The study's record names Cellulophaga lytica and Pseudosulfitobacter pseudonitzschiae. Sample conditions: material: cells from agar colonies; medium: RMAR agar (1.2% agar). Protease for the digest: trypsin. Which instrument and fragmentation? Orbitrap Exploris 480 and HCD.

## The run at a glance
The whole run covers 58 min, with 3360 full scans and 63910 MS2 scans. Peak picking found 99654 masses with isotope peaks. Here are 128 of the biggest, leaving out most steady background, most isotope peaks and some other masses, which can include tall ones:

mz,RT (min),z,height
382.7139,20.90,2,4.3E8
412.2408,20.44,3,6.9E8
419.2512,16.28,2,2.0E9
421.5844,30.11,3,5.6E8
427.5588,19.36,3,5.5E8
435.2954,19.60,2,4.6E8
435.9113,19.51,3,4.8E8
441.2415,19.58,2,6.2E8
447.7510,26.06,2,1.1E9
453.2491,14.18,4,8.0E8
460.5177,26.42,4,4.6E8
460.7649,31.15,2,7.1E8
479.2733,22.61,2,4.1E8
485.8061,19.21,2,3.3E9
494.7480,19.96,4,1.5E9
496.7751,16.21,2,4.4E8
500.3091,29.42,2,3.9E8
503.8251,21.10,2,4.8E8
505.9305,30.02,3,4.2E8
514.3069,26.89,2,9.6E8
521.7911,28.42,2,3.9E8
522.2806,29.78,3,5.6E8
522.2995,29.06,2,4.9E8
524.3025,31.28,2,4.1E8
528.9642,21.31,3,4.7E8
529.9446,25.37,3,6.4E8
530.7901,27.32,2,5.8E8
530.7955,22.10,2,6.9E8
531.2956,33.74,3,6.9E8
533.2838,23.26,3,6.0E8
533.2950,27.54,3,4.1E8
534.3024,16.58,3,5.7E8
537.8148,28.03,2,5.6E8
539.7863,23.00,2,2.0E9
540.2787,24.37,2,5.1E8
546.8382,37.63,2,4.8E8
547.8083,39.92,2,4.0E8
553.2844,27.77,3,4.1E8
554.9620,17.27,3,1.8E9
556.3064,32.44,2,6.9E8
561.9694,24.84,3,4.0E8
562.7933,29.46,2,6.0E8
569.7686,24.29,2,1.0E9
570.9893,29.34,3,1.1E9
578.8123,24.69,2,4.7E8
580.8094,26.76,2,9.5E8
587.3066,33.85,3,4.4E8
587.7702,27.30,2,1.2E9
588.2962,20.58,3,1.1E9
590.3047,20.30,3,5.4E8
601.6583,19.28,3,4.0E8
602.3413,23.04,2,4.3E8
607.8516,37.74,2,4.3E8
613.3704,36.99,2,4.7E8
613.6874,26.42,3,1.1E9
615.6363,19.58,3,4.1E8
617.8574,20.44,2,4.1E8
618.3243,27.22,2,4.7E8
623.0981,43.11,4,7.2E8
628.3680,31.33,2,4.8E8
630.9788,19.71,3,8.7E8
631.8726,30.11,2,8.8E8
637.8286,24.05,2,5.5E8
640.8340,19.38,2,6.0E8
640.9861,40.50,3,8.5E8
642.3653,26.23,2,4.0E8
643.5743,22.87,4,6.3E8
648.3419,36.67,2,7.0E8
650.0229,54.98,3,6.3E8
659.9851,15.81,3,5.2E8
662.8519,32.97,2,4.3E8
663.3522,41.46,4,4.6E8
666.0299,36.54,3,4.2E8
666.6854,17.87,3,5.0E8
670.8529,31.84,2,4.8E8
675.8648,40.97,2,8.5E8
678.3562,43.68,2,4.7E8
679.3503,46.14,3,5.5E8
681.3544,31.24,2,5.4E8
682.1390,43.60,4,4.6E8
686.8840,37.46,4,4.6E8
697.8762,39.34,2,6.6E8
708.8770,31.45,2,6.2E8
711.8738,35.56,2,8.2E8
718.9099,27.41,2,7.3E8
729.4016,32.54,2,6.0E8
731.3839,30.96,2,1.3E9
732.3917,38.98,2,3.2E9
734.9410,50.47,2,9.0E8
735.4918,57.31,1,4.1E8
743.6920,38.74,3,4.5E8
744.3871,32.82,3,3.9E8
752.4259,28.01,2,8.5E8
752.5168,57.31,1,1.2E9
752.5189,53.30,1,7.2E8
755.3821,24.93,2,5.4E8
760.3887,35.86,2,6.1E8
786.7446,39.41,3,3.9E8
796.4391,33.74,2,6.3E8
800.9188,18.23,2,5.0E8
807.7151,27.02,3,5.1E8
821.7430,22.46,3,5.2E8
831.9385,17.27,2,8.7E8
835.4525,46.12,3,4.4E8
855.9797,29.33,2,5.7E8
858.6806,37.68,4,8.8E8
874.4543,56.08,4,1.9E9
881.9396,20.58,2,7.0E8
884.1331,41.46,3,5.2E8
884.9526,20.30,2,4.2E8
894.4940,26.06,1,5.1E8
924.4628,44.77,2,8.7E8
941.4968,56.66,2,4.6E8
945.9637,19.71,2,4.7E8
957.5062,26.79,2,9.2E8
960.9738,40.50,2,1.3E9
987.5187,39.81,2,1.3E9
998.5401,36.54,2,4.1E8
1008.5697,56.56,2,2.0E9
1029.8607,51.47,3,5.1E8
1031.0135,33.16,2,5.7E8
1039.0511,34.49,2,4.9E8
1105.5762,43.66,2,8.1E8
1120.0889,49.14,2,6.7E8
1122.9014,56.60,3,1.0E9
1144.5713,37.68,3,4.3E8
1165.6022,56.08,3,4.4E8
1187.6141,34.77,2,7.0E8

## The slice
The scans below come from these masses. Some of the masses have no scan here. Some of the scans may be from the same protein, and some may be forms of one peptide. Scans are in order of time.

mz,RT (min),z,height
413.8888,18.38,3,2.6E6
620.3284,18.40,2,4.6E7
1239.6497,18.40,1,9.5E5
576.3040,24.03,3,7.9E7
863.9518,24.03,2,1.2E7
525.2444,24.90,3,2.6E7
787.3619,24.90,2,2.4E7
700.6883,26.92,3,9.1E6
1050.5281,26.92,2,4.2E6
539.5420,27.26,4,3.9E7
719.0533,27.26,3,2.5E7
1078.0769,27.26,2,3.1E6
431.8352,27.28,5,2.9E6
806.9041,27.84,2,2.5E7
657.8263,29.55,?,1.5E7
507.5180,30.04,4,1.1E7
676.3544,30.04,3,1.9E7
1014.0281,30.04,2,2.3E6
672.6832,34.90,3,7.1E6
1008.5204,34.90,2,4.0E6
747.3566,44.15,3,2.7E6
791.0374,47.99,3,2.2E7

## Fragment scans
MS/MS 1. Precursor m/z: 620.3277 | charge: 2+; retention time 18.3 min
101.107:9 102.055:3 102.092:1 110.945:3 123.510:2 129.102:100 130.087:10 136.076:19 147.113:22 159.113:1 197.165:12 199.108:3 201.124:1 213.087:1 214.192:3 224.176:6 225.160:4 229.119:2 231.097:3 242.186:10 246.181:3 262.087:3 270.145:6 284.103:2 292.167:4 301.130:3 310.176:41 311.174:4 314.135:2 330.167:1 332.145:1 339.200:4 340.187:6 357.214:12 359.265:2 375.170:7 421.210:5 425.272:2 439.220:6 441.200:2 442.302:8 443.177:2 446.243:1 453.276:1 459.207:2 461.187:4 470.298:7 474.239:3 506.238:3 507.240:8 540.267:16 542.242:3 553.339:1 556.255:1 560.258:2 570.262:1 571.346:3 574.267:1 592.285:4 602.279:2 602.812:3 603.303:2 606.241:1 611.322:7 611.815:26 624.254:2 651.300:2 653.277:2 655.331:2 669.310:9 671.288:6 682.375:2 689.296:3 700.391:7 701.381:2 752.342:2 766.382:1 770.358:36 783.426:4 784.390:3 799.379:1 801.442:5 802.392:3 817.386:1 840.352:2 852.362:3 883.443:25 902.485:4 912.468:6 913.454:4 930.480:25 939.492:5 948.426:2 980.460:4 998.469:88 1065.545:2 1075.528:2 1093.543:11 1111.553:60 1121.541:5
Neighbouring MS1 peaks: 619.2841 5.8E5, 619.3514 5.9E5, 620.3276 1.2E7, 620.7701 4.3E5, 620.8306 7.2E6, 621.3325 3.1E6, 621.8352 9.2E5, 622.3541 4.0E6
Assignments: 147.113 is y1 +K | 310.176 is y2 +Y | 439.220 is y3 +E | 540.267 is y4 +T | 669.310 is y5 +E | 770.358 is y6 +T | 883.443 is y7 +I | 998.469 is y8 +D | 1111.553 is y9 +L | 242.186 is b2 +KL | 357.214 is b3 +D | 470.298 is b4 +I | 571.346 is b5 +T | 700.391 is b6 +E | 801.442 is b7 +T | 930.480 is b8 +E | 1093.543 is b9 +Y | 129.102 is y1-H2O | 130.087 is y1-NH3 | 292.167 is y2-H2O | 421.210 is y3-H2O | 651.300 is y5-H2O | 752.342 is y6-H2O | 980.460 is y8-H2O | 224.176 is b2-H2O | 225.160 is b2-NH3 | 339.200 is b3-H2O | 340.187 is b3-NH3 | 453.276 is b4-NH3 | 553.339 is b5-H2O | 682.375 is b6-H2O | 783.426 is b7-H2O | 912.468 is b8-H2O | 913.454 is b8-NH3 | 1075.528 is b9-H2O | 101.107 is a1 | 214.192 is a2 | 442.302 is a4 | 902.485 is a8 | 1065.545 is a9 | 611.322 is parent-H2O++ | 611.815 is parent-NH3++ | 201.124 is internal-LD-CO | 213.087 is internal-TE-H2O | 229.119 is internal-LD | 231.097 is internal-TE | 314.135 is internal-TET-H2O | 330.167 is internal-DIT | 332.145 is internal-TET | 459.207 is internal-DITE | 461.187 is internal-TETE | 102.055 is imm E | 136.076 is imm Y
What it could be:
* KLDITETEYK: confident
Protein: Co-chaperone DjlA N-terminal domain-containing protein (Celly_1748, F0RBF0)

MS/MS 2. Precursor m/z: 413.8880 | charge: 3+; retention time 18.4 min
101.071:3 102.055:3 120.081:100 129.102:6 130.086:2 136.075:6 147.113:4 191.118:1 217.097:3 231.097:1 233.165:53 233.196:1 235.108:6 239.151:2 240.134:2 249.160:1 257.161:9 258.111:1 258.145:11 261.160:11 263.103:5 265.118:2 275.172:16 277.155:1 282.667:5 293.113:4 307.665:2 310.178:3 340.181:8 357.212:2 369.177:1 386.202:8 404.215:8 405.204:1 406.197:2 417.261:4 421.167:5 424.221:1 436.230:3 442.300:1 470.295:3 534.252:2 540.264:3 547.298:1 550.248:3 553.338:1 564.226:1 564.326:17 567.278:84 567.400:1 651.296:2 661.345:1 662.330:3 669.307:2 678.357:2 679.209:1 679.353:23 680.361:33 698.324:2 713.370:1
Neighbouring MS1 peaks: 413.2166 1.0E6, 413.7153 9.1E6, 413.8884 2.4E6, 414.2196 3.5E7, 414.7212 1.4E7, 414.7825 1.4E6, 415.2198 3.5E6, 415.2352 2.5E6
The same neutral mass as scan 1, at another charge and at about the same time. Shared peaks include scan 1's b3, b4, y1, y2, y4 and y5.
Assignments: 147.113 is y1 +K | 310.178 is y2 +Y | 540.264 is y4 +TE | 669.307 is y5 +E | 357.212 is b3 +KLD | 470.295 is b4 +I | 129.102 is y1-H2O | 130.086 is y1-NH3 | 651.296 is y5-H2O | 340.181 is b3-NH3 | 553.338 is b5-H2O | 442.300 is a4 | 102.055 is imm E | 136.075 is imm Y
What it could be:
* KLDITETEYK: fairly confident
Protein: Co-chaperone DjlA N-terminal domain-containing protein (Celly_1748, F0RBF0)

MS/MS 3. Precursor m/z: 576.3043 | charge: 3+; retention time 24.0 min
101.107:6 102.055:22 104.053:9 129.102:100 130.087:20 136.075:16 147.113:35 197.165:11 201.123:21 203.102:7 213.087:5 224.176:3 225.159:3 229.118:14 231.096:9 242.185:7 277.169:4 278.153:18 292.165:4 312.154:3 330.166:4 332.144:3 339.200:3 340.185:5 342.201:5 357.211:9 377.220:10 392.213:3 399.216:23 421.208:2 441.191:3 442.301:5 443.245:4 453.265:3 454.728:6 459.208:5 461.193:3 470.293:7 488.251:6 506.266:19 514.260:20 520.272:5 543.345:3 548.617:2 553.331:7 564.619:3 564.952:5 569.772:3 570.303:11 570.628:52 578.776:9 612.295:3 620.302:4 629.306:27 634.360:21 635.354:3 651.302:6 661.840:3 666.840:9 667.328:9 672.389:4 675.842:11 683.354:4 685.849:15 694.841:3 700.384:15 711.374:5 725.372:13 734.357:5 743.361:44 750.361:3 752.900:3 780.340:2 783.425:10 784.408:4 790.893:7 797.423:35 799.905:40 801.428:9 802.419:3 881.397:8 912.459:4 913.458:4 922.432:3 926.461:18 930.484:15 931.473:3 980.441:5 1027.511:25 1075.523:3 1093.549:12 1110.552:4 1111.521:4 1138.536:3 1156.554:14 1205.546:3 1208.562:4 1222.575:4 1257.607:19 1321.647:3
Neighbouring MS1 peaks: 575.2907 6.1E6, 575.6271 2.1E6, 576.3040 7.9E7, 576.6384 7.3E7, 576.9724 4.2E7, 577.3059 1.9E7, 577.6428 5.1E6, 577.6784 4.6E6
Against scan 2, the neutral mass is about 487.25 Da heavier. Recurring here: scan 2's b3, b4 and y1. Moved by the same mass: that scan's y2 to 797.423 (y6 here), y4 to 1027.511 (y8 here), y5 to 1156.554 (y9 here).
Assignments: 147.113 is y1 +K | 278.153 is y2 +M | 377.220 is y3 +V | 506.266 is y4 +E | 634.360 is y5 +K | 797.423 is y6 +Y | 399.216 is y6++ | 926.461 is y7 +E | 1027.511 is y8 +T | 514.260 is y8++ | 1156.554 is y9 +E | 578.776 is y9++ | 1257.607 is y10 +T | 629.306 is y10++ | 685.849 is y11++ +I | 743.361 is y12++ +D | 799.905 is y13++ +L | 242.185 is b2 +KL | 357.211 is b3 +D | 470.293 is b4 +I | 700.384 is b6 +TE | 801.428 is b7 +T | 930.484 is b8 +E | 1093.549 is b9 +Y | 675.842 is b11++ +KE | 725.372 is b12++ +V | 790.893 is b13++ +M | 129.102 is y1-H2O | 130.087 is y1-NH3 | 488.251 is y4-H2O | 454.728 is y7-H2O++ | 1138.536 is y9-H2O | 569.772 is y9-H2O++ | 620.302 is y10-H2O++ | 734.357 is y12-H2O++ | 224.176 is b2-H2O | 225.159 is b2-NH3 | 339.200 is b3-H2O | 340.185 is b3-NH3 | 453.265 is b4-NH3 | 553.331 is b5-H2O | 277.169 is b5-H2O++ | 683.354 is b6-NH3 | 783.425 is b7-H2O | 784.408 is b7-NH3 | 392.213 is b7-H2O++ | 912.459 is b8-H2O | 913.458 is b8-NH3 | 1075.523 is b9-H2O | 666.840 is b11-H2O++ | 667.328 is b11-NH3++ | 101.107 is a1 | 442.301 is a4 | 672.389 is a6 | 570.303 is parent-H2O+++ | 570.628 is parent-NH3+++ | 201.123 is internal-LD-CO | 203.102 is internal-TE-CO | 213.087 is internal-TE-H2O | 229.118 is internal-LD | 231.096 is internal-TE | 292.165 is internal-YK | 312.154 is internal-DIT-H2O | 330.166 is internal-DIT | 332.144 is internal-TET | 342.201 is internal-LDI | 421.208 is internal-EYK | 459.208 is internal-DITE | 520.272 is internal-YKEV | 102.055 is imm E | 104.053 is imm M | 136.075 is imm Y
What it could be:
* KLDITETEYKEVMK: confident
Protein: Co-chaperone DjlA N-terminal domain-containing protein (Celly_1748, F0RBF0)

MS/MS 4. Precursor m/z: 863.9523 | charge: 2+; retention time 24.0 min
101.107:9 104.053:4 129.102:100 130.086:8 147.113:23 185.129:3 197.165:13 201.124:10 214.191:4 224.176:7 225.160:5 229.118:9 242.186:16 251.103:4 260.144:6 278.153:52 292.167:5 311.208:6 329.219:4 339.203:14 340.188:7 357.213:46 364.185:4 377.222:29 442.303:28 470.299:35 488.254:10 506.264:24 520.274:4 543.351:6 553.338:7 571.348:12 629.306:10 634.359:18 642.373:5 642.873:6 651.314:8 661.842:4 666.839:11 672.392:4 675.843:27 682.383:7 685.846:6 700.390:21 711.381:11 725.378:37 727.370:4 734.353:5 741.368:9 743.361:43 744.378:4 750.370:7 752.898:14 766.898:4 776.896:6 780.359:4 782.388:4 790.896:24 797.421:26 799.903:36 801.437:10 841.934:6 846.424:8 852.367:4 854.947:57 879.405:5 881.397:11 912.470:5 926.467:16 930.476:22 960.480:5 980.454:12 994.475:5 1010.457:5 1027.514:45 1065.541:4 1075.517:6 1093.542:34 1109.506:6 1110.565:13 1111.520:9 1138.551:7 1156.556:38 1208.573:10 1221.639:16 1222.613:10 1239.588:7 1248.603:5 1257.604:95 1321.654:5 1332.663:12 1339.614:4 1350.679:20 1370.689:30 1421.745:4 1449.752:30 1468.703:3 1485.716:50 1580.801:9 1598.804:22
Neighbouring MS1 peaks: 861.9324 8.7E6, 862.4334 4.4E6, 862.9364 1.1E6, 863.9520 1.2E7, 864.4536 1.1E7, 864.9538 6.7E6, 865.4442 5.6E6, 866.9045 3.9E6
Same neutral mass as scan 3, in a different charge state and at about the same time. Recurring here: scan 3's y7, y8, y9, y10, y10++, y11++, y12++ and y13++.
Assignments: 147.113 is y1 +K | 278.153 is y2 +M | 377.222 is y3 +V | 506.264 is y4 +E | 634.359 is y5 +K | 797.421 is y6 +Y | 926.467 is y7 +E | 1027.514 is y8 +T | 1156.556 is y9 +E | 1257.604 is y10 +T | 629.306 is y10++ | 1370.689 is y11 +I | 685.846 is y11++ | 1485.716 is y12 +D | 743.361 is y12++ | 1598.804 is y13 +L | 799.903 is y13++ | 242.186 is b2 +KL | 357.213 is b3 +D | 470.299 is b4 +I | 571.348 is b5 +T | 700.390 is b6 +E | 801.437 is b7 +T | 930.476 is b8 +E | 1093.542 is b9 +Y | 1221.639 is b10 +K | 1350.679 is b11 +E | 675.843 is b11++ | 1449.752 is b12 +V | 725.378 is b12++ | 1580.801 is b13 +M | 790.896 is b13++ | 129.102 is y1-H2O | 130.086 is y1-NH3 | 260.144 is y2-H2O | 488.254 is y4-H2O | 1138.551 is y9-H2O | 1239.588 is y10-H2O | 734.353 is y12-H2O++ | 224.176 is b2-H2O | 225.160 is b2-NH3 | 339.203 is b3-H2O | 340.188 is b3-NH3 | 553.338 is b5-H2O | 682.383 is b6-H2O | 912.470 is b8-H2O | 1332.663 is b11-H2O | 666.839 is b11-H2O++ | 782.388 is b13-NH3++ | 101.107 is a1 | 214.191 is a2 | 329.219 is a3 | 442.303 is a4 | 543.351 is a5 | 672.392 is a6 | 1065.541 is a9 | 1421.745 is a12 | 854.947 is parent-H2O++ | 201.124 is internal-LD-CO | 229.118 is internal-LD | 292.167 is internal-YK | 520.274 is internal-YKEV | 104.053 is imm M
What it could be:
* KLDITETEYKEVMK: confident
Protein: Co-chaperone DjlA N-terminal domain-containing protein (Celly_1748, F0RBF0)

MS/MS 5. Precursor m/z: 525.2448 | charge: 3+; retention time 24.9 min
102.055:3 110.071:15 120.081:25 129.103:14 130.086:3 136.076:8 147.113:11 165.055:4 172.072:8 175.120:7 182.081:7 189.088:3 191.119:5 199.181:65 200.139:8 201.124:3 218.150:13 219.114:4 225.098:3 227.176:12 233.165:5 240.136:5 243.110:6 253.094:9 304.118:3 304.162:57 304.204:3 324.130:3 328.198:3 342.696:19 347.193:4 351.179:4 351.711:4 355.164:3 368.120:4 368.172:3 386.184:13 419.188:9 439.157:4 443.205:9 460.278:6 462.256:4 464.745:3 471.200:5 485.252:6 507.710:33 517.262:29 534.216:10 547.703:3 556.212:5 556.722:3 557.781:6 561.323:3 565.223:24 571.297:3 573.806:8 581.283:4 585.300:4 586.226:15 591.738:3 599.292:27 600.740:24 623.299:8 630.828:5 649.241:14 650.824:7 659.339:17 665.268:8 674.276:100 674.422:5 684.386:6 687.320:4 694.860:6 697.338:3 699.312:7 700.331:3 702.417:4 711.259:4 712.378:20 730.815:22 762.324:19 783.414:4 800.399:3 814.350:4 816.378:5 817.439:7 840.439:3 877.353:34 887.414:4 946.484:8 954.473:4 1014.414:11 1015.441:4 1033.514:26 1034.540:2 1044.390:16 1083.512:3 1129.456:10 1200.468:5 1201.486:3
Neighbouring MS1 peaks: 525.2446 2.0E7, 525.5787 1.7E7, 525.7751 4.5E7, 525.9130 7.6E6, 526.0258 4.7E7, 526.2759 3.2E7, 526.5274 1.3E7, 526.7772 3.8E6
Assignments: 175.120 is y1 +R | 304.162 is y2 +E | 419.188 is y3 +D | 534.216 is y4 +D | 649.241 is y5 +D | 762.324 is y6 +I | 877.353 is y7 +D | 1014.414 is y8 +H | 507.710 is y8++ | 1129.456 is y9 +D | 565.223 is y9++ | 1200.468 is y10 +A | 600.740 is y10++ | 674.276 is y11++ +F | 730.815 is y12++ +I | 227.176 is b2 +II | 556.212 is y9-H2O++ | 591.738 is y10-H2O++ | 665.268 is y11-H2O++ | 199.181 is a2 | 191.119 is internal-FA-CO | 219.114 is internal-FA | 225.098 is internal-DH-CO | 253.094 is internal-DH | 324.130 is internal-ADH | 368.120 is internal-DHD | 439.157 is internal-ADHD | 471.200 is internal-FADH | 102.055 is imm E | 110.071 is imm H | 120.081 is imm F
What it could be:
* IIFADHDIDDDER: confident
Protein: Co-chaperone DjlA N-terminal domain-containing protein (Celly_1748, F0RBF0)
Probably mixed in: TFHVGGIAGNISEDNKLEAK [z=4] - 147.113 is y1 | 218.150 is y2 | 347.193 is y3 | 386.184 is b3 | 460.278 is y4 | 485.252 is b4 | 599.292 is b6 | 702.417 is y6 | 712.378 is b7 | 783.414 is b8 | 817.439 is y7 | 840.439 is b9 | 946.484 is y8 | 954.473 is b10 | 1033.514 is y9

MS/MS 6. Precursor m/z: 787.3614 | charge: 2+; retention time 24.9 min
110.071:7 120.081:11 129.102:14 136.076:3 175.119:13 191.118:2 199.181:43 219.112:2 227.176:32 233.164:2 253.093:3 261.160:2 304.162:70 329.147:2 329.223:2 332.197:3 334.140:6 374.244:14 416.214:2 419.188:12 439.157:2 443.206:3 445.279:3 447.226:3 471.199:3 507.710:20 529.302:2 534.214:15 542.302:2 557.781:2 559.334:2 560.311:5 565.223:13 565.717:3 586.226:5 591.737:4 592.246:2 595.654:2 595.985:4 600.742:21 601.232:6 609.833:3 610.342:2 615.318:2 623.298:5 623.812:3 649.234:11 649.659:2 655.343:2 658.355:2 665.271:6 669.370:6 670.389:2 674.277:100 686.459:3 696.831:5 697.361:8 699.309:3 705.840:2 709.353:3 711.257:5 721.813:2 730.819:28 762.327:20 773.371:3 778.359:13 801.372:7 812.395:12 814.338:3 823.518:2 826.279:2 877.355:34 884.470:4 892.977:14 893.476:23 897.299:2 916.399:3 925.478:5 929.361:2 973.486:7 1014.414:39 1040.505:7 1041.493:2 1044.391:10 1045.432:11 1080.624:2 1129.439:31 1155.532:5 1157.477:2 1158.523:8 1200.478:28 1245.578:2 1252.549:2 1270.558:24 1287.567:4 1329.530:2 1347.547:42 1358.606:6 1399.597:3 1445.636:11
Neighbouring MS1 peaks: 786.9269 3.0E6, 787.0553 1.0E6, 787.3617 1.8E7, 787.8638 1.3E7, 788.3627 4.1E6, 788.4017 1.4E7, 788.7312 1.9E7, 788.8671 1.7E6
Same neutral mass as scan 5, at another charge and at about the same time. The peaks in common include scan 5's y8, y8++, y9, y9++, y10, y10++, y11++ and y12++.
Assignments: 175.119 is y1 +R | 304.162 is y2 +E | 419.188 is y3 +D | 534.214 is y4 +D | 762.327 is y6 +ID | 877.355 is y7 +D | 1014.414 is y8 +H | 507.710 is y8++ | 1129.439 is y9 +D | 565.223 is y9++ | 1200.478 is y10 +A | 600.742 is y10++ | 1347.547 is y11 +F | 674.277 is y11++ | 730.819 is y12++ +I | 227.176 is b2 +II | 374.244 is b3 +F | 445.279 is b4 +A | 560.311 is b5 +D | 697.361 is b6 +H | 812.395 is b7 +D | 925.478 is b8 +I | 1040.505 is b9 +D | 1155.532 is b10 +D | 1270.558 is b11 +D | 1399.597 is b12 +E | 591.737 is y10-H2O++ | 1329.530 is y11-H2O | 665.271 is y11-H2O++ | 721.813 is y12-H2O++ | 542.302 is b5-H2O | 1252.549 is b11-H2O | 199.181 is a2 | 669.370 is a6 | 778.359 is parent-H2O++ | 191.118 is internal-FA-CO | 219.112 is internal-FA | 233.164 is internal-IF-CO | 253.093 is internal-DH | 261.160 is internal-IF | 332.197 is internal-IFA | 334.140 is internal-FAD | 439.157 is internal-ADHD | 447.226 is internal-IFAD | 471.199 is internal-FADH | 110.071 is imm H | 120.081 is imm F
What it could be:
* IIFADHDIDDDER: confident
Protein: Co-chaperone DjlA N-terminal domain-containing protein (Celly_1748, F0RBF0)

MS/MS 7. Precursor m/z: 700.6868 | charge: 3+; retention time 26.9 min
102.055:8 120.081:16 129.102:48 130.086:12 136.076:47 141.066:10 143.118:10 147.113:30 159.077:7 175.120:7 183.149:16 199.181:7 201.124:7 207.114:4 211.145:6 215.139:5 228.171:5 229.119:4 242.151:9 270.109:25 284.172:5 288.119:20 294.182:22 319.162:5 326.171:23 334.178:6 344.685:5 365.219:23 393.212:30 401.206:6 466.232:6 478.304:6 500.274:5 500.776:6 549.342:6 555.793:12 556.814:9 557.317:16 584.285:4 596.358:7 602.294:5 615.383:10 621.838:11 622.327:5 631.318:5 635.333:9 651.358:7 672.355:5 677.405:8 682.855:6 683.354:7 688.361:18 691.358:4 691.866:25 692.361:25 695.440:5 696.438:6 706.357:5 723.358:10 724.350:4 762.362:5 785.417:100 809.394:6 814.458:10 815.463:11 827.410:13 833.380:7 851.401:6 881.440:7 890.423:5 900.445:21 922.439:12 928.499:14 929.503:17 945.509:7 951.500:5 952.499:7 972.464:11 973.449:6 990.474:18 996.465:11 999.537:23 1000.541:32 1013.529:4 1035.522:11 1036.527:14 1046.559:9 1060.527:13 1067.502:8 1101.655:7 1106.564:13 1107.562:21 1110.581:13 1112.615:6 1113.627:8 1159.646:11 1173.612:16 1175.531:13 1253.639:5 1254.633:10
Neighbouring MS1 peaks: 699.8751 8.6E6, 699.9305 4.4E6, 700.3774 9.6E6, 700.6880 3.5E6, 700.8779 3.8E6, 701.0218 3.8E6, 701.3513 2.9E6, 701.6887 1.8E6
Assignments: 175.120 is y1 +R | 688.361 is y6 | 344.685 is y6++ | 785.417 is y7 +P | 393.212 is y7++ | 900.445 is y8 +D | 1013.529 is y9 +I | 1110.581 is y10 +P | 555.793 is y10++ | 229.119 is b2 +EV | 602.294 is b5 +MKN | 827.410 is b8 +PGA | 990.474 is b9 +Y | 584.285 is b5-H2O | 809.394 is b8-H2O | 972.464 is b9-H2O | 973.449 is b9-NH3 | 102.055 is a1 | 201.124 is a2 | 326.171 is internal-PID | 136.076 is imm Y
What it could be:
* EVMKNPGAYPIDPPTSLDR: confident
Protein: Co-chaperone DjlA N-terminal domain-containing protein (Celly_1748, F0RBF0)

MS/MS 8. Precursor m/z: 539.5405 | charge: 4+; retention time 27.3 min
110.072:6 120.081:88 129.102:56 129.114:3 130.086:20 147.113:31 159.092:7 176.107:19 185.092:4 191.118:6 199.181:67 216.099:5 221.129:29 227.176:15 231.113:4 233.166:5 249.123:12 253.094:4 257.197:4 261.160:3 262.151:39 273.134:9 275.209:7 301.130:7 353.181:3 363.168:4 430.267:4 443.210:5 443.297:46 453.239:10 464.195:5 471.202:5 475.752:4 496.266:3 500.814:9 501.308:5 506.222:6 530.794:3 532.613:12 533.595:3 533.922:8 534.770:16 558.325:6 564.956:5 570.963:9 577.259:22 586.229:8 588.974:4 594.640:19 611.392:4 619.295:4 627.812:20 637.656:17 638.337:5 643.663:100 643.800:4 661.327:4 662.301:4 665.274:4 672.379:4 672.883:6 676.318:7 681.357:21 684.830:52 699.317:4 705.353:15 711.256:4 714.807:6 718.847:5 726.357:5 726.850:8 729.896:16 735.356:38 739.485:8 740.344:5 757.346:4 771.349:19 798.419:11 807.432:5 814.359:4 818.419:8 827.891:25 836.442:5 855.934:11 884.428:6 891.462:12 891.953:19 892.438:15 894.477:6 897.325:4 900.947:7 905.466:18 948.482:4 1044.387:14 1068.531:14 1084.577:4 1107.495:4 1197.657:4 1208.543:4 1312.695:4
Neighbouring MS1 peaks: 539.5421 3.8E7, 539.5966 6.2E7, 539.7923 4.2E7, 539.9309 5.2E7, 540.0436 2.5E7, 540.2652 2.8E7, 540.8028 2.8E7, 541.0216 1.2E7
Relative to scan 5, this peptide measures about 581.42 Da heavier. The peaks in common include that scan's b2. Shifted by that mass, divided by the ion's charge: that scan's y8++ to 798.419 (y13++ here), y9++ to 855.934 (y14++ here), y10++ to 891.462 (y15++ here).
Assignments: 147.113 is y1 +K | 275.209 is y2 +K | 443.297 is y7++ | 500.814 is y8++ +D | 558.325 is y9++ +D | 672.379 is y11++ +ID | 729.896 is y12++ +D | 798.419 is y13++ +H | 532.613 is y13+++ | 855.934 is y14++ +D | 570.963 is y14+++ | 891.462 is y15++ +A | 594.640 is y15+++ | 643.663 is y16+++ +F | 681.357 is y17+++ +I | 227.176 is b2 +II | 827.891 is b14++ | 884.428 is b15++ +L | 129.102 is y1-H2O | 130.086 is y1-NH3 | 257.197 is y2-H2O | 199.181 is a2 | 233.166 is internal-IF-CO | 253.094 is internal-DH | 261.160 is internal-IF | 471.202 is internal-FADH | 110.072 is imm H | 120.081 is imm F | 129.114 is imm R | 672.883 is y11++ iso1
What it could be:
* IIFADHDIDDDERVLIKK: confident
Protein: Co-chaperone DjlA N-terminal domain-containing protein (Celly_1748, F0RBF0)
Probably mixed in: FTNWYSLKAEDSR [z=3] - 249.123 is b2 | 262.151 is y2 | 363.168 is b3 | 506.222 is y4 | 577.259 is y5 | 705.353 is y6 | 905.466 is y8 | 1068.531 is y9

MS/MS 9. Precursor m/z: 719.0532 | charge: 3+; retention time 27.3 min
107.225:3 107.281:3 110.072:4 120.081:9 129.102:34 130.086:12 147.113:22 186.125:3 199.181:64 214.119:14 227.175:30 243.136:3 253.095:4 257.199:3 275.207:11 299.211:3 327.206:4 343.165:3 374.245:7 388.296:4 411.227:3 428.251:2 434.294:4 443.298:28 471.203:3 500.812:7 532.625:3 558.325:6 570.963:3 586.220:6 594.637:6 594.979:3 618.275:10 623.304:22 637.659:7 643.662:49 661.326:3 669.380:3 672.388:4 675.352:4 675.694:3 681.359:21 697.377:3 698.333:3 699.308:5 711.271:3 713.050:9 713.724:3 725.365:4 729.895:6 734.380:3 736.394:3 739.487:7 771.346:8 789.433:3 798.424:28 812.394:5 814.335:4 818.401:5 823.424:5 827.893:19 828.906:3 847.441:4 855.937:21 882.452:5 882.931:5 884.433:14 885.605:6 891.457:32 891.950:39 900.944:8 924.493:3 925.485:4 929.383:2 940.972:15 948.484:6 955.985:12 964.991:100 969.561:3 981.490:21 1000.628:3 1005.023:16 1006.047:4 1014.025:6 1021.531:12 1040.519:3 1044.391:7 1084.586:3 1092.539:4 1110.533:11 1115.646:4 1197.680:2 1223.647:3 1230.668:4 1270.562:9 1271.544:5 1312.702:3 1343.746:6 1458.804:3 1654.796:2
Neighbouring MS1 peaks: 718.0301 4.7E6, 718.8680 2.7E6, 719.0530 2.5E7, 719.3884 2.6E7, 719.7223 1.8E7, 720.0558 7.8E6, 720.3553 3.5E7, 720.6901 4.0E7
The same neutral mass as scan 8, at another charge and at about the same time. Shared peaks include scan 8's y11++, y12++, y13++, y14++, y15++, y15+++, y16+++ and y17+++.
Assignments: 147.113 is y1 +K | 275.207 is y2 +K | 388.296 is y3 +I | 443.298 is y7++ | 1000.628 is y8 +D | 500.812 is y8++ | 1115.646 is y9 +D | 558.325 is y9++ | 1230.668 is y10 +D | 1343.746 is y11 +I | 672.388 is y11++ | 729.895 is y12++ +D | 798.424 is y13++ +H | 855.937 is y14++ +D | 891.457 is y15++ +A | 594.637 is y15+++ | 964.991 is y16++ +F | 643.662 is y16+++ | 1021.531 is y17++ +I | 681.359 is y17+++ | 227.175 is b2 +II | 374.245 is b3 +F | 697.377 is b6 +ADH | 812.394 is b7 +D | 925.485 is b8 +I | 1040.519 is b9 +D | 1270.562 is b11 +DD | 827.893 is b14++ +ERV | 884.433 is b15++ +L | 940.972 is b16++ +I | 1005.023 is b17++ +K | 129.102 is y1-H2O | 130.086 is y1-NH3 | 257.199 is y2-H2O | 434.294 is y7-H2O++ | 882.452 is y15-H2O++ | 955.985 is y16-H2O++ | 199.181 is a2 | 713.050 is parent-H2O+++ | 253.095 is internal-DH | 471.203 is internal-FADH | 110.072 is imm H | 120.081 is imm F
What it could be:
* IIFADHDIDDDERVLIKK: confident
Protein: Co-chaperone DjlA N-terminal domain-containing protein (Celly_1748, F0RBF0)
Probably mixed in: GGVLEGTSIPDTYK [z=2] - 214.119 is b3 | 327.206 is b4 | 411.227 is y3 | 623.304 is y5 | 736.394 is y6 | 823.424 is y7 | 981.490 is y9 | 1110.533 is y10

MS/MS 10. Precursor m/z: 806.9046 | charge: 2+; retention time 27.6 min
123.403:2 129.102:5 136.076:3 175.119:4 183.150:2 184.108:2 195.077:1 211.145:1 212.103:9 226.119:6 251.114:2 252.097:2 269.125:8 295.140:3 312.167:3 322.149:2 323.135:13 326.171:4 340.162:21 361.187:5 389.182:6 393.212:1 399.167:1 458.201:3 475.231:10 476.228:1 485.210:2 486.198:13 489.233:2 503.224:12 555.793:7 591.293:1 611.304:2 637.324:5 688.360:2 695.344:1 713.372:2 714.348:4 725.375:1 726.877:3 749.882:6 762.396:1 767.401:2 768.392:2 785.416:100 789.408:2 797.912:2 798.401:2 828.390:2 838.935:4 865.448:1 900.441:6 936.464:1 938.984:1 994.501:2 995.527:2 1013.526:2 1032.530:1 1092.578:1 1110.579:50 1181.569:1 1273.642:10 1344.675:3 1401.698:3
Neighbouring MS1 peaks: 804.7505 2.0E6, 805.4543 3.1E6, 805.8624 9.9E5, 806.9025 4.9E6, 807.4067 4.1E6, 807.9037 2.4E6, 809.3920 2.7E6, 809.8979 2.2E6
Relative to scan 7, this peptide measures about 487.24 Da lighter. Shared peaks include scan 7's y1, y6, y7, y7++, y8, y9, y10 and y10++. Moved by the same mass: scan 7's b8 to 340.162 (b4 here), b9 to 503.224 (b5 here).
Assignments: 175.119 is y1 +R | 688.360 is y6 | 785.416 is y7 +P | 393.212 is y7++ | 900.441 is y8 +D | 1013.526 is y9 +I | 1110.579 is y10 +P | 555.793 is y10++ | 1273.642 is y11 +Y | 637.324 is y11++ | 1344.675 is y12 +A | 1401.698 is y13 +G | 749.882 is y14++ +P | 212.103 is b2 +NP | 269.125 is b3 +G | 340.162 is b4 +A | 503.224 is b5 +Y | 828.390 is b8 +PID | 767.401 is y7-H2O | 768.392 is y7-NH3 | 1092.578 is y10-H2O | 195.077 is b2-NH3 | 251.114 is b3-H2O | 252.097 is b3-NH3 | 322.149 is b4-H2O | 323.135 is b4-NH3 | 485.210 is b5-H2O | 486.198 is b5-NH3 | 184.108 is a2 | 312.167 is a4 | 475.231 is a5 | 183.150 is internal-PI-CO | 211.145 is internal-PI | 226.119 is internal-PGA | 326.171 is internal-PID | 389.182 is internal-PGAY | 489.233 is internal-YPID | 611.304 is internal-PPTSLD | 136.076 is imm Y
What it could be:
* NPGAYPIDPPTSLDR: confident
Protein: Co-chaperone DjlA N-terminal domain-containing protein (Celly_1748, F0RBF0)

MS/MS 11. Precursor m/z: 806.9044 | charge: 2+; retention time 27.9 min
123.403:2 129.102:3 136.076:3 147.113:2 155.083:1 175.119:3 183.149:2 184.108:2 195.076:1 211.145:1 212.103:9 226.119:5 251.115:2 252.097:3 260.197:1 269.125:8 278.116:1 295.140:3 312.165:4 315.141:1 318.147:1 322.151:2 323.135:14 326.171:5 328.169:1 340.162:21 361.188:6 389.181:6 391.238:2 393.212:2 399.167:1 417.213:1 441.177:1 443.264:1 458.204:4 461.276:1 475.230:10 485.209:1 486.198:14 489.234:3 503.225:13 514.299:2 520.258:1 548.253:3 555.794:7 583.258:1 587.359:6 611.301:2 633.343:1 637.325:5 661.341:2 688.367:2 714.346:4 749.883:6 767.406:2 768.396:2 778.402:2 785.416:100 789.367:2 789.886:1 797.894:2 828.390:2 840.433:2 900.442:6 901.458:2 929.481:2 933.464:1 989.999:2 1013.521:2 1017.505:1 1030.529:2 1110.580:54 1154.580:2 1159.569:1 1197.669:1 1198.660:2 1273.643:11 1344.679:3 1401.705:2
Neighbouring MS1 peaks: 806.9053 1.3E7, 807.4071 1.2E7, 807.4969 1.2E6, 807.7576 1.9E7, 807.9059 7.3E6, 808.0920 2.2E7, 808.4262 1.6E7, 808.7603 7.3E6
The same precursor as scan 10 and at about the same time. Recurring here: that scan's y9, y10, y10++, y11, y11++, y12, y13 and y14++.
Assignments: 175.119 is y1 +R | 688.367 is y6 | 785.416 is y7 +P | 393.212 is y7++ | 900.442 is y8 +D | 1013.521 is y9 +I | 1110.580 is y10 +P | 555.794 is y10++ | 1273.643 is y11 +Y | 637.325 is y11++ | 1344.679 is y12 +A | 1401.705 is y13 +G | 749.883 is y14++ +P | 212.103 is b2 +NP | 269.125 is b3 +G | 340.162 is b4 +A | 503.225 is b5 +Y | 828.390 is b8 +PID | 767.406 is y7-H2O | 768.396 is y7-NH3 | 195.076 is b2-NH3 | 251.115 is b3-H2O | 252.097 is b3-NH3 | 322.151 is b4-H2O | 323.135 is b4-NH3 | 485.209 is b5-H2O | 486.198 is b5-NH3 | 184.108 is a2 | 312.165 is a4 | 475.230 is a5 | 797.894 is parent-H2O++ | 155.083 is internal-PG | 183.149 is internal-PI-CO | 211.145 is internal-PI | 226.119 is internal-PGA | 326.171 is internal-PID | 389.181 is internal-PGAY | 489.234 is internal-YPID | 611.301 is internal-PPTSLD | 136.076 is imm Y
What it could be:
* NPGAYPIDPPTSLDR: confident
Protein: Co-chaperone DjlA N-terminal domain-containing protein (Celly_1748, F0RBF0)

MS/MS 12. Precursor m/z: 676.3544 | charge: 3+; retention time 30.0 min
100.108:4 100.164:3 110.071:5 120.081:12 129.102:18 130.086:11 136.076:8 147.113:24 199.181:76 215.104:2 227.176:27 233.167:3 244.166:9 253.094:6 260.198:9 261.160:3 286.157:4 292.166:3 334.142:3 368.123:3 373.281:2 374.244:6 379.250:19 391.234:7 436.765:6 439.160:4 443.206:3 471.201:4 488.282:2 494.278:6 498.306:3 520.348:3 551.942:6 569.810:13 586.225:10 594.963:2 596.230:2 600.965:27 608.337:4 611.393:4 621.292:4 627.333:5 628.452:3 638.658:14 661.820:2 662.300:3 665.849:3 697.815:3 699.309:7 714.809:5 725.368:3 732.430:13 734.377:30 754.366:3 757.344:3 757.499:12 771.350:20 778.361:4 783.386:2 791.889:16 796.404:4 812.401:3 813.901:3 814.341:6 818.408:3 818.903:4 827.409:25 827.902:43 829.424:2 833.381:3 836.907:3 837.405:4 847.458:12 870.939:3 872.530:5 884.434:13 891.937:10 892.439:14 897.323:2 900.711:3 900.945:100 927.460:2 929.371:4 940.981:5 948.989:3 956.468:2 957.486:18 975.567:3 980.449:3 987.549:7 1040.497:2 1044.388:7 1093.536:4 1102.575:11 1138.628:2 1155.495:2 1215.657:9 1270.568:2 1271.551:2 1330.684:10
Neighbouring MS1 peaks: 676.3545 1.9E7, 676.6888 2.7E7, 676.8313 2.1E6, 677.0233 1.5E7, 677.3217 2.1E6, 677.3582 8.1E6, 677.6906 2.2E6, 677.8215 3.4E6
Compared with scan 8, this peptide measures about 128.09 Da lighter. The peaks in common include scan 8's b2, b15++ and y1. Shifted by that mass, divided by the ion's charge: scan 8's y7++ to 379.250 (y6++ here), y8++ to 436.765 (y7++ here), y9++ to 494.278 (y8++ here), y11++ to 608.337 (y10++ here), y12++ to 665.849 (y11++ here).
Assignments: 147.113 is y1 +K | 260.198 is y2 +I | 373.281 is y3 +L | 628.452 is y5 +RV | 757.499 is y6 +E | 379.250 is y6++ | 872.530 is y7 +D | 436.765 is y7++ | 987.549 is y8 +D | 494.278 is y8++ | 1102.575 is y9 +D | 1215.657 is y10 +I | 608.337 is y10++ | 1330.684 is y11 +D | 665.849 is y11++ | 734.377 is y12++ +H | 791.889 is y13++ +D | 827.409 is y14++ +A | 551.942 is y14+++ | 900.945 is y15++ +F | 600.965 is y15+++ | 957.486 is y16++ +I | 638.658 is y16+++ | 227.176 is b2 +II | 374.244 is b3 +F | 812.401 is b7 | 1040.497 is b9 +ID | 1270.568 is b11 +DD | 778.361 is b13++ +ER | 884.434 is b15++ +VL | 940.981 is b16++ +I | 129.102 is y1-H2O | 130.086 is y1-NH3 | 725.368 is y12-H2O++ | 783.386 is y13-NH3++ | 818.408 is y14-H2O++ | 818.903 is y14-NH3++ | 891.937 is y15-H2O++ | 892.439 is y15-NH3++ | 199.181 is a2 | 233.167 is internal-IF-CO | 253.094 is internal-DH | 261.160 is internal-IF | 334.142 is internal-FAD | 368.123 is internal-DHD | 439.160 is internal-ADHD | 471.201 is internal-FADH | 498.306 is internal-ERVL | 110.071 is imm H | 120.081 is imm F
What it could be:
* IIFADHDIDDDERVLIK: confident
Protein: Co-chaperone DjlA N-terminal domain-containing protein (Celly_1748, F0RBF0)

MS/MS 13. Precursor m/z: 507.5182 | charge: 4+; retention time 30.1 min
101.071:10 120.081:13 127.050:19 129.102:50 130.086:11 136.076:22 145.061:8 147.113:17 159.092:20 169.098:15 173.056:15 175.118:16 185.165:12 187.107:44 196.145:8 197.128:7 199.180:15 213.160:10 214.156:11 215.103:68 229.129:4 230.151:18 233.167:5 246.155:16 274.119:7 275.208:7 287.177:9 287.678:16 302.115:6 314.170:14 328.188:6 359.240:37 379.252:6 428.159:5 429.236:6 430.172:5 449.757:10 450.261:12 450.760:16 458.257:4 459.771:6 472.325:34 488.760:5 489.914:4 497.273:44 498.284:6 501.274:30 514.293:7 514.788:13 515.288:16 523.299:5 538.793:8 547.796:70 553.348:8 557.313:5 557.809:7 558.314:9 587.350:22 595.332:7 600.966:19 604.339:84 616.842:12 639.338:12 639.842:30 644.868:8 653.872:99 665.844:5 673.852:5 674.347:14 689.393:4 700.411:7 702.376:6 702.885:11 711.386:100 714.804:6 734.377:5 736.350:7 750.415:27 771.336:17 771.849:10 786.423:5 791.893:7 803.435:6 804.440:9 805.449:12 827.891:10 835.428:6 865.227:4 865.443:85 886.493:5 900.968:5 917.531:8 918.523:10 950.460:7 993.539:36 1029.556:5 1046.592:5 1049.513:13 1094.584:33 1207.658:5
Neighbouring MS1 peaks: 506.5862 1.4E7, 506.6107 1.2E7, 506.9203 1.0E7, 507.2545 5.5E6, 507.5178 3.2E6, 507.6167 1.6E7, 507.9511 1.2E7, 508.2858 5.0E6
The same neutral mass as scan 12, in a different charge state and at about the same time. The peaks in common include scan 12's y1, y6++, y11++, y12++, y13++ and y15+++.
Assignments: 147.113 is y1 +K | 379.252 is y6++ | 665.844 is y11++ | 734.377 is y12++ +H | 489.914 is y12+++ | 791.893 is y13++ +D | 600.966 is y15+++ +FA | 827.891 is b14++ | 129.102 is y1-H2O | 130.086 is y1-NH3 | 199.180 is a2 | 120.081 is imm F
What it could be:
* IIFADHDIDDDERVLIK: fairly confident
Protein: Co-chaperone DjlA N-terminal domain-containing protein (Celly_1748, F0RBF0)

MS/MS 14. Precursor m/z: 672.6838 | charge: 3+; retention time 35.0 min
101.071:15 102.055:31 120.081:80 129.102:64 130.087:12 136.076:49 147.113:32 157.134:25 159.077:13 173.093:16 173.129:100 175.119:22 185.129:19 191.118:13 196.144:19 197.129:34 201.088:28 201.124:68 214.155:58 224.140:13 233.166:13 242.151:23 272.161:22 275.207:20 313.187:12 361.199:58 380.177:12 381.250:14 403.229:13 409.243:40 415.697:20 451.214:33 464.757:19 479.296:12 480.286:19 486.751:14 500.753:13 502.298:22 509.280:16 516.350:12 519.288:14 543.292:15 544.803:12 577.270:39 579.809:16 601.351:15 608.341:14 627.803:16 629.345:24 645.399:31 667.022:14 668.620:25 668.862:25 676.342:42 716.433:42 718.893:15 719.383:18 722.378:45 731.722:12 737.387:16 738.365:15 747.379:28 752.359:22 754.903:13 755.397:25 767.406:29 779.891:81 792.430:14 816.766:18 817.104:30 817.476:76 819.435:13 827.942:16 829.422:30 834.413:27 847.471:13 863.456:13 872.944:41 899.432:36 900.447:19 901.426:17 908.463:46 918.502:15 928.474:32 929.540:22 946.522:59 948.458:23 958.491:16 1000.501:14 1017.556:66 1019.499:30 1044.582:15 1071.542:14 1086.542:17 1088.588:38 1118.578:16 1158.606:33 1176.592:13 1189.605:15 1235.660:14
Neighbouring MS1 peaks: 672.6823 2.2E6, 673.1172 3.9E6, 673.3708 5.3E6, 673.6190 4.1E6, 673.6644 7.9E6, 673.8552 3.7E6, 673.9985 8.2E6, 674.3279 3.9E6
Assignments: 175.119 is y1 +R | 403.229 is y3 +LD | 502.298 is y4 +V | 929.540 is y8 | 1044.582 is y9 +D | 1158.606 is y10 +N | 579.809 is y10++ | 629.345 is y11++ +V | 722.378 is y13++ +GE | 779.891 is y14++ +D | 829.422 is y15++ +V | 872.944 is y16++ +S | 908.463 is y17++ +A | 201.124 is b2 +SL | 272.161 is b3 +A | 173.129 is a2 | 102.055 is imm E
What it could be:
* SLASVDGEVNDAEKVVLDR: confident
Protein: Co-chaperone DjlA N-terminal domain-containing protein (Celly_1748, F0RBF0)

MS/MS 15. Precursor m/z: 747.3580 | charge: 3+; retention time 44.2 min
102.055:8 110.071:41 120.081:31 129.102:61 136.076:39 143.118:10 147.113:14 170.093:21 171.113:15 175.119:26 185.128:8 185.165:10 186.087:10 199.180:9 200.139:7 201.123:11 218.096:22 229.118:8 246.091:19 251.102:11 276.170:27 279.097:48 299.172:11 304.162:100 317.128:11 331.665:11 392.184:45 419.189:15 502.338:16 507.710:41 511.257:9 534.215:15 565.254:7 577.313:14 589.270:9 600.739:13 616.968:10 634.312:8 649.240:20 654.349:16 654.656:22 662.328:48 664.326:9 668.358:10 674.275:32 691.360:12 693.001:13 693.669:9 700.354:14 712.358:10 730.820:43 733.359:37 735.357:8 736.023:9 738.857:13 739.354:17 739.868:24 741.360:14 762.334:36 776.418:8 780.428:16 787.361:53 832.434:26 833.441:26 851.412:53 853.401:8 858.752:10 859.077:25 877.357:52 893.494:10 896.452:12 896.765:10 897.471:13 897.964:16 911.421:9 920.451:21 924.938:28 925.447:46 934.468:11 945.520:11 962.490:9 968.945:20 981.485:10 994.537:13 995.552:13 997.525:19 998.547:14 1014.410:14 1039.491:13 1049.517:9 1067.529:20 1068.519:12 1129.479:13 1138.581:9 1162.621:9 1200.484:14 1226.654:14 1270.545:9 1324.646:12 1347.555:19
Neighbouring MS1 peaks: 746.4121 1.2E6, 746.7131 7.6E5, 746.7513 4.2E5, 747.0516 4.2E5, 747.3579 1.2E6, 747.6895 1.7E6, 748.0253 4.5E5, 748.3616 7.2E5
Against scan 5, this peptide measures about 666.34 Da heavier. Shared peaks include scan 5's y6, y7, y8, y8++, y10, y10++, y11++ and y12++.
Assignments: 175.119 is y1 +R | 304.162 is y2 +E | 419.189 is y3 +D | 534.215 is y4 +D | 649.240 is y5 +D | 762.334 is y6 +I | 877.357 is y7 +D | 1014.410 is y8 +H | 507.710 is y8++ | 1200.484 is y10 +AD | 600.739 is y10++ | 1347.555 is y11 +F | 674.275 is y11++ | 730.820 is y12++ +I | 787.361 is y13++ +I | 851.412 is y14++ +K | 924.938 is y15++ +F | 616.968 is y15+++ | 981.485 is y16++ +L | 654.656 is y16+++ | 693.001 is y17+++ +D | 279.097 is b2 +YD | 392.184 is b3 +L | 780.428 is b6 +FKI | 1226.654 is b10 | 739.868 is b12++ +HD | 968.945 is b16++ | 251.102 is a2 | 741.360 is parent-H2O+++ | 201.123 is internal-DL-CO | 229.118 is internal-DL | 276.170 is internal-FK | 502.338 is internal-LFKI | 102.055 is imm E | 110.071 is imm H | 120.081 is imm F | 136.076 is imm Y | 925.447 is y15++ iso1
What it could be:
* YDLFKIIFADHDIDDDER: confident
Protein: Co-chaperone DjlA N-terminal domain-containing protein (Celly_1748, F0RBF0)

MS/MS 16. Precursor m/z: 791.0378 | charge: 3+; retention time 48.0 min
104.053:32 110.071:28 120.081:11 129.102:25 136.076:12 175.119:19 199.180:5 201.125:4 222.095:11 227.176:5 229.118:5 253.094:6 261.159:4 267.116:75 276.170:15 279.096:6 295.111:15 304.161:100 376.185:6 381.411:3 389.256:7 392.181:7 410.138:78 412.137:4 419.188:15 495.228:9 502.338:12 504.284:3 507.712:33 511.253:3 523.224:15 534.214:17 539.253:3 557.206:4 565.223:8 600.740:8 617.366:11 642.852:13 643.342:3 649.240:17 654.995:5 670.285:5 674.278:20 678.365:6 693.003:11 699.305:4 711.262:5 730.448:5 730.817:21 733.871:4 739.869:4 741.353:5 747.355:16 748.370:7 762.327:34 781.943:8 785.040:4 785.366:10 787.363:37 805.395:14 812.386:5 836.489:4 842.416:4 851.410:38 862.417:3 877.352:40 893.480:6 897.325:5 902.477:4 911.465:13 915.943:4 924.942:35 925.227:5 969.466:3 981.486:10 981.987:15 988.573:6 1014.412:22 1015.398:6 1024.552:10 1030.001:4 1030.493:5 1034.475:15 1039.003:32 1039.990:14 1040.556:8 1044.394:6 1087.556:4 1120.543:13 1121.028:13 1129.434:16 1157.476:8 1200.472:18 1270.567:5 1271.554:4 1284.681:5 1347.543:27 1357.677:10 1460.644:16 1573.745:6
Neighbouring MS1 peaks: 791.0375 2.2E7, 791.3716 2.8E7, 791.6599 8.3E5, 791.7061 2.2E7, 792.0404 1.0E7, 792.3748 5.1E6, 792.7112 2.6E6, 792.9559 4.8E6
Compared with scan 15, the neutral mass is about 131.04 Da heavier. The peaks in common include scan 15's y11, y11++, y12++, y13++, y14++, y15++, y16++ and y17+++. Shifted by that mass, divided by the ion's charge: scan 15's b2 to 410.138 (b3 here), b3 to 523.224 (b4 here), b6 to 911.465 (b7 here), b10 to 1357.677 (b11 here), b12++ to 805.395 (b13++ here).
Assignments: 175.119 is y1 +R | 304.161 is y2 +E | 419.188 is y3 +D | 534.214 is y4 +D | 649.240 is y5 +D | 762.327 is y6 +I | 877.352 is y7 +D | 1014.412 is y8 +H | 507.712 is y8++ | 1129.434 is y9 +D | 565.223 is y9++ | 1200.472 is y10 +A | 600.740 is y10++ | 1347.543 is y11 +F | 674.278 is y11++ | 1460.644 is y12 +I | 730.817 is y12++ | 787.363 is y13++ +I | 851.410 is y14++ +K | 924.942 is y15++ +F | 981.486 is y16++ +L | 1039.003 is y17++ +D | 693.003 is y17+++ | 1120.543 is y18++ +Y | 747.355 is y18+++ | 295.111 is b2 +MY | 410.138 is b3 +D | 523.224 is b4 +L | 670.285 is b5 +F | 911.465 is b7 +KI | 1024.552 is b8 +I | 1357.677 is b11 +FAD | 805.395 is b13++ +HD | 1034.475 is b17++ | 842.416 is y14-H2O++ | 915.943 is y15-H2O++ | 1030.001 is y17-H2O++ | 1030.493 is y17-NH3++ | 267.116 is a2 | 495.228 is a4 | 785.040 is parent-H2O+++ | 785.366 is parent-NH3+++ | 199.180 is internal-II-CO | 201.125 is internal-DL-CO | 227.176 is internal-II | 229.118 is internal-DL | 253.094 is internal-DH | 261.159 is internal-LF | 276.170 is internal-FK | 279.096 is internal-YD | 376.185 is internal-DLF | 389.256 is internal-LFK | 392.181 is internal-YDL | 502.338 is internal-LFKI | 504.284 is internal-DLFK | 539.253 is internal-YDLF | 104.053 is imm M | 110.071 is imm H | 120.081 is imm F | 136.076 is imm Y | 981.987 is y16++ iso1
What it could be:
* MYDLFKIIFADHDIDDDER: confident
Protein: Co-chaperone DjlA N-terminal domain-containing protein (Celly_1748, F0RBF0)

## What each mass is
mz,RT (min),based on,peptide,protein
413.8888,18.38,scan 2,KLDITETEYK,Co-chaperone DjlA N-terminal domain-containing protein (F0RBF0)
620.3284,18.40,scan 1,KLDITETEYK,Co-chaperone DjlA N-terminal domain-containing protein (F0RBF0)
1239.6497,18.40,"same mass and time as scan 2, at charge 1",KLDITETEYK,Co-chaperone DjlA N-terminal domain-containing protein (F0RBF0)
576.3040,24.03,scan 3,KLDITETEYKEVMK,Co-chaperone DjlA N-terminal domain-containing protein (F0RBF0)
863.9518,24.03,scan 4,KLDITETEYKEVMK,Co-chaperone DjlA N-terminal domain-containing protein (F0RBF0)
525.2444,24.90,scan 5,IIFADHDIDDDER,Co-chaperone DjlA N-terminal domain-containing protein (F0RBF0)
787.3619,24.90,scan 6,IIFADHDIDDDER,Co-chaperone DjlA N-terminal domain-containing protein (F0RBF0)
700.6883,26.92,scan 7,EVMKNPGAYPIDPPTSLDR,Co-chaperone DjlA N-terminal domain-containing protein (F0RBF0)
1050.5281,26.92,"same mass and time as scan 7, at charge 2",EVMKNPGAYPIDPPTSLDR,Co-chaperone DjlA N-terminal domain-containing protein (F0RBF0)
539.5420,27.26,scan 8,IIFADHDIDDDERVLIKK,Co-chaperone DjlA N-terminal domain-containing protein (F0RBF0)
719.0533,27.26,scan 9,IIFADHDIDDDERVLIKK,Co-chaperone DjlA N-terminal domain-containing protein (F0RBF0)
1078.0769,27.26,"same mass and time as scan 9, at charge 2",IIFADHDIDDDERVLIKK,Co-chaperone DjlA N-terminal domain-containing protein (F0RBF0)
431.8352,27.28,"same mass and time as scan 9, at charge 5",IIFADHDIDDDERVLIKK,Co-chaperone DjlA N-terminal domain-containing protein (F0RBF0)
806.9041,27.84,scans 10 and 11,NPGAYPIDPPTSLDR,Co-chaperone DjlA N-terminal domain-containing protein (F0RBF0)
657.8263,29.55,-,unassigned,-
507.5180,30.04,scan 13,IIFADHDIDDDERVLIK,Co-chaperone DjlA N-terminal domain-containing protein (F0RBF0)
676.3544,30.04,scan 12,IIFADHDIDDDERVLIK,Co-chaperone DjlA N-terminal domain-containing protein (F0RBF0)
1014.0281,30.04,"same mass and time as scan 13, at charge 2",IIFADHDIDDDERVLIK,Co-chaperone DjlA N-terminal domain-containing protein (F0RBF0)
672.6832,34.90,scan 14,SLASVDGEVNDAEKVVLDR,Co-chaperone DjlA N-terminal domain-containing protein (F0RBF0)
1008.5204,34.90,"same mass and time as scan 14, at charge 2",SLASVDGEVNDAEKVVLDR,Co-chaperone DjlA N-terminal domain-containing protein (F0RBF0)
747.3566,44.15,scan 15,YDLFKIIFADHDIDDDER,Co-chaperone DjlA N-terminal domain-containing protein (F0RBF0)
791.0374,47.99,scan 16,MYDLFKIIFADHDIDDDER,Co-chaperone DjlA N-terminal domain-containing protein (F0RBF0)

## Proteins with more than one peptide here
- Scans 1, 2, 3, 4, 5, 6, 7, 8, 9, 10, 11, 12, 13, 14, 15 and 16: 10 peptides of Co-chaperone DjlA N-terminal domain-containing protein (Celly_1748, F0RBF0). These scans cover residues 24-42, 46-74 and 79-102 of its 140 residues.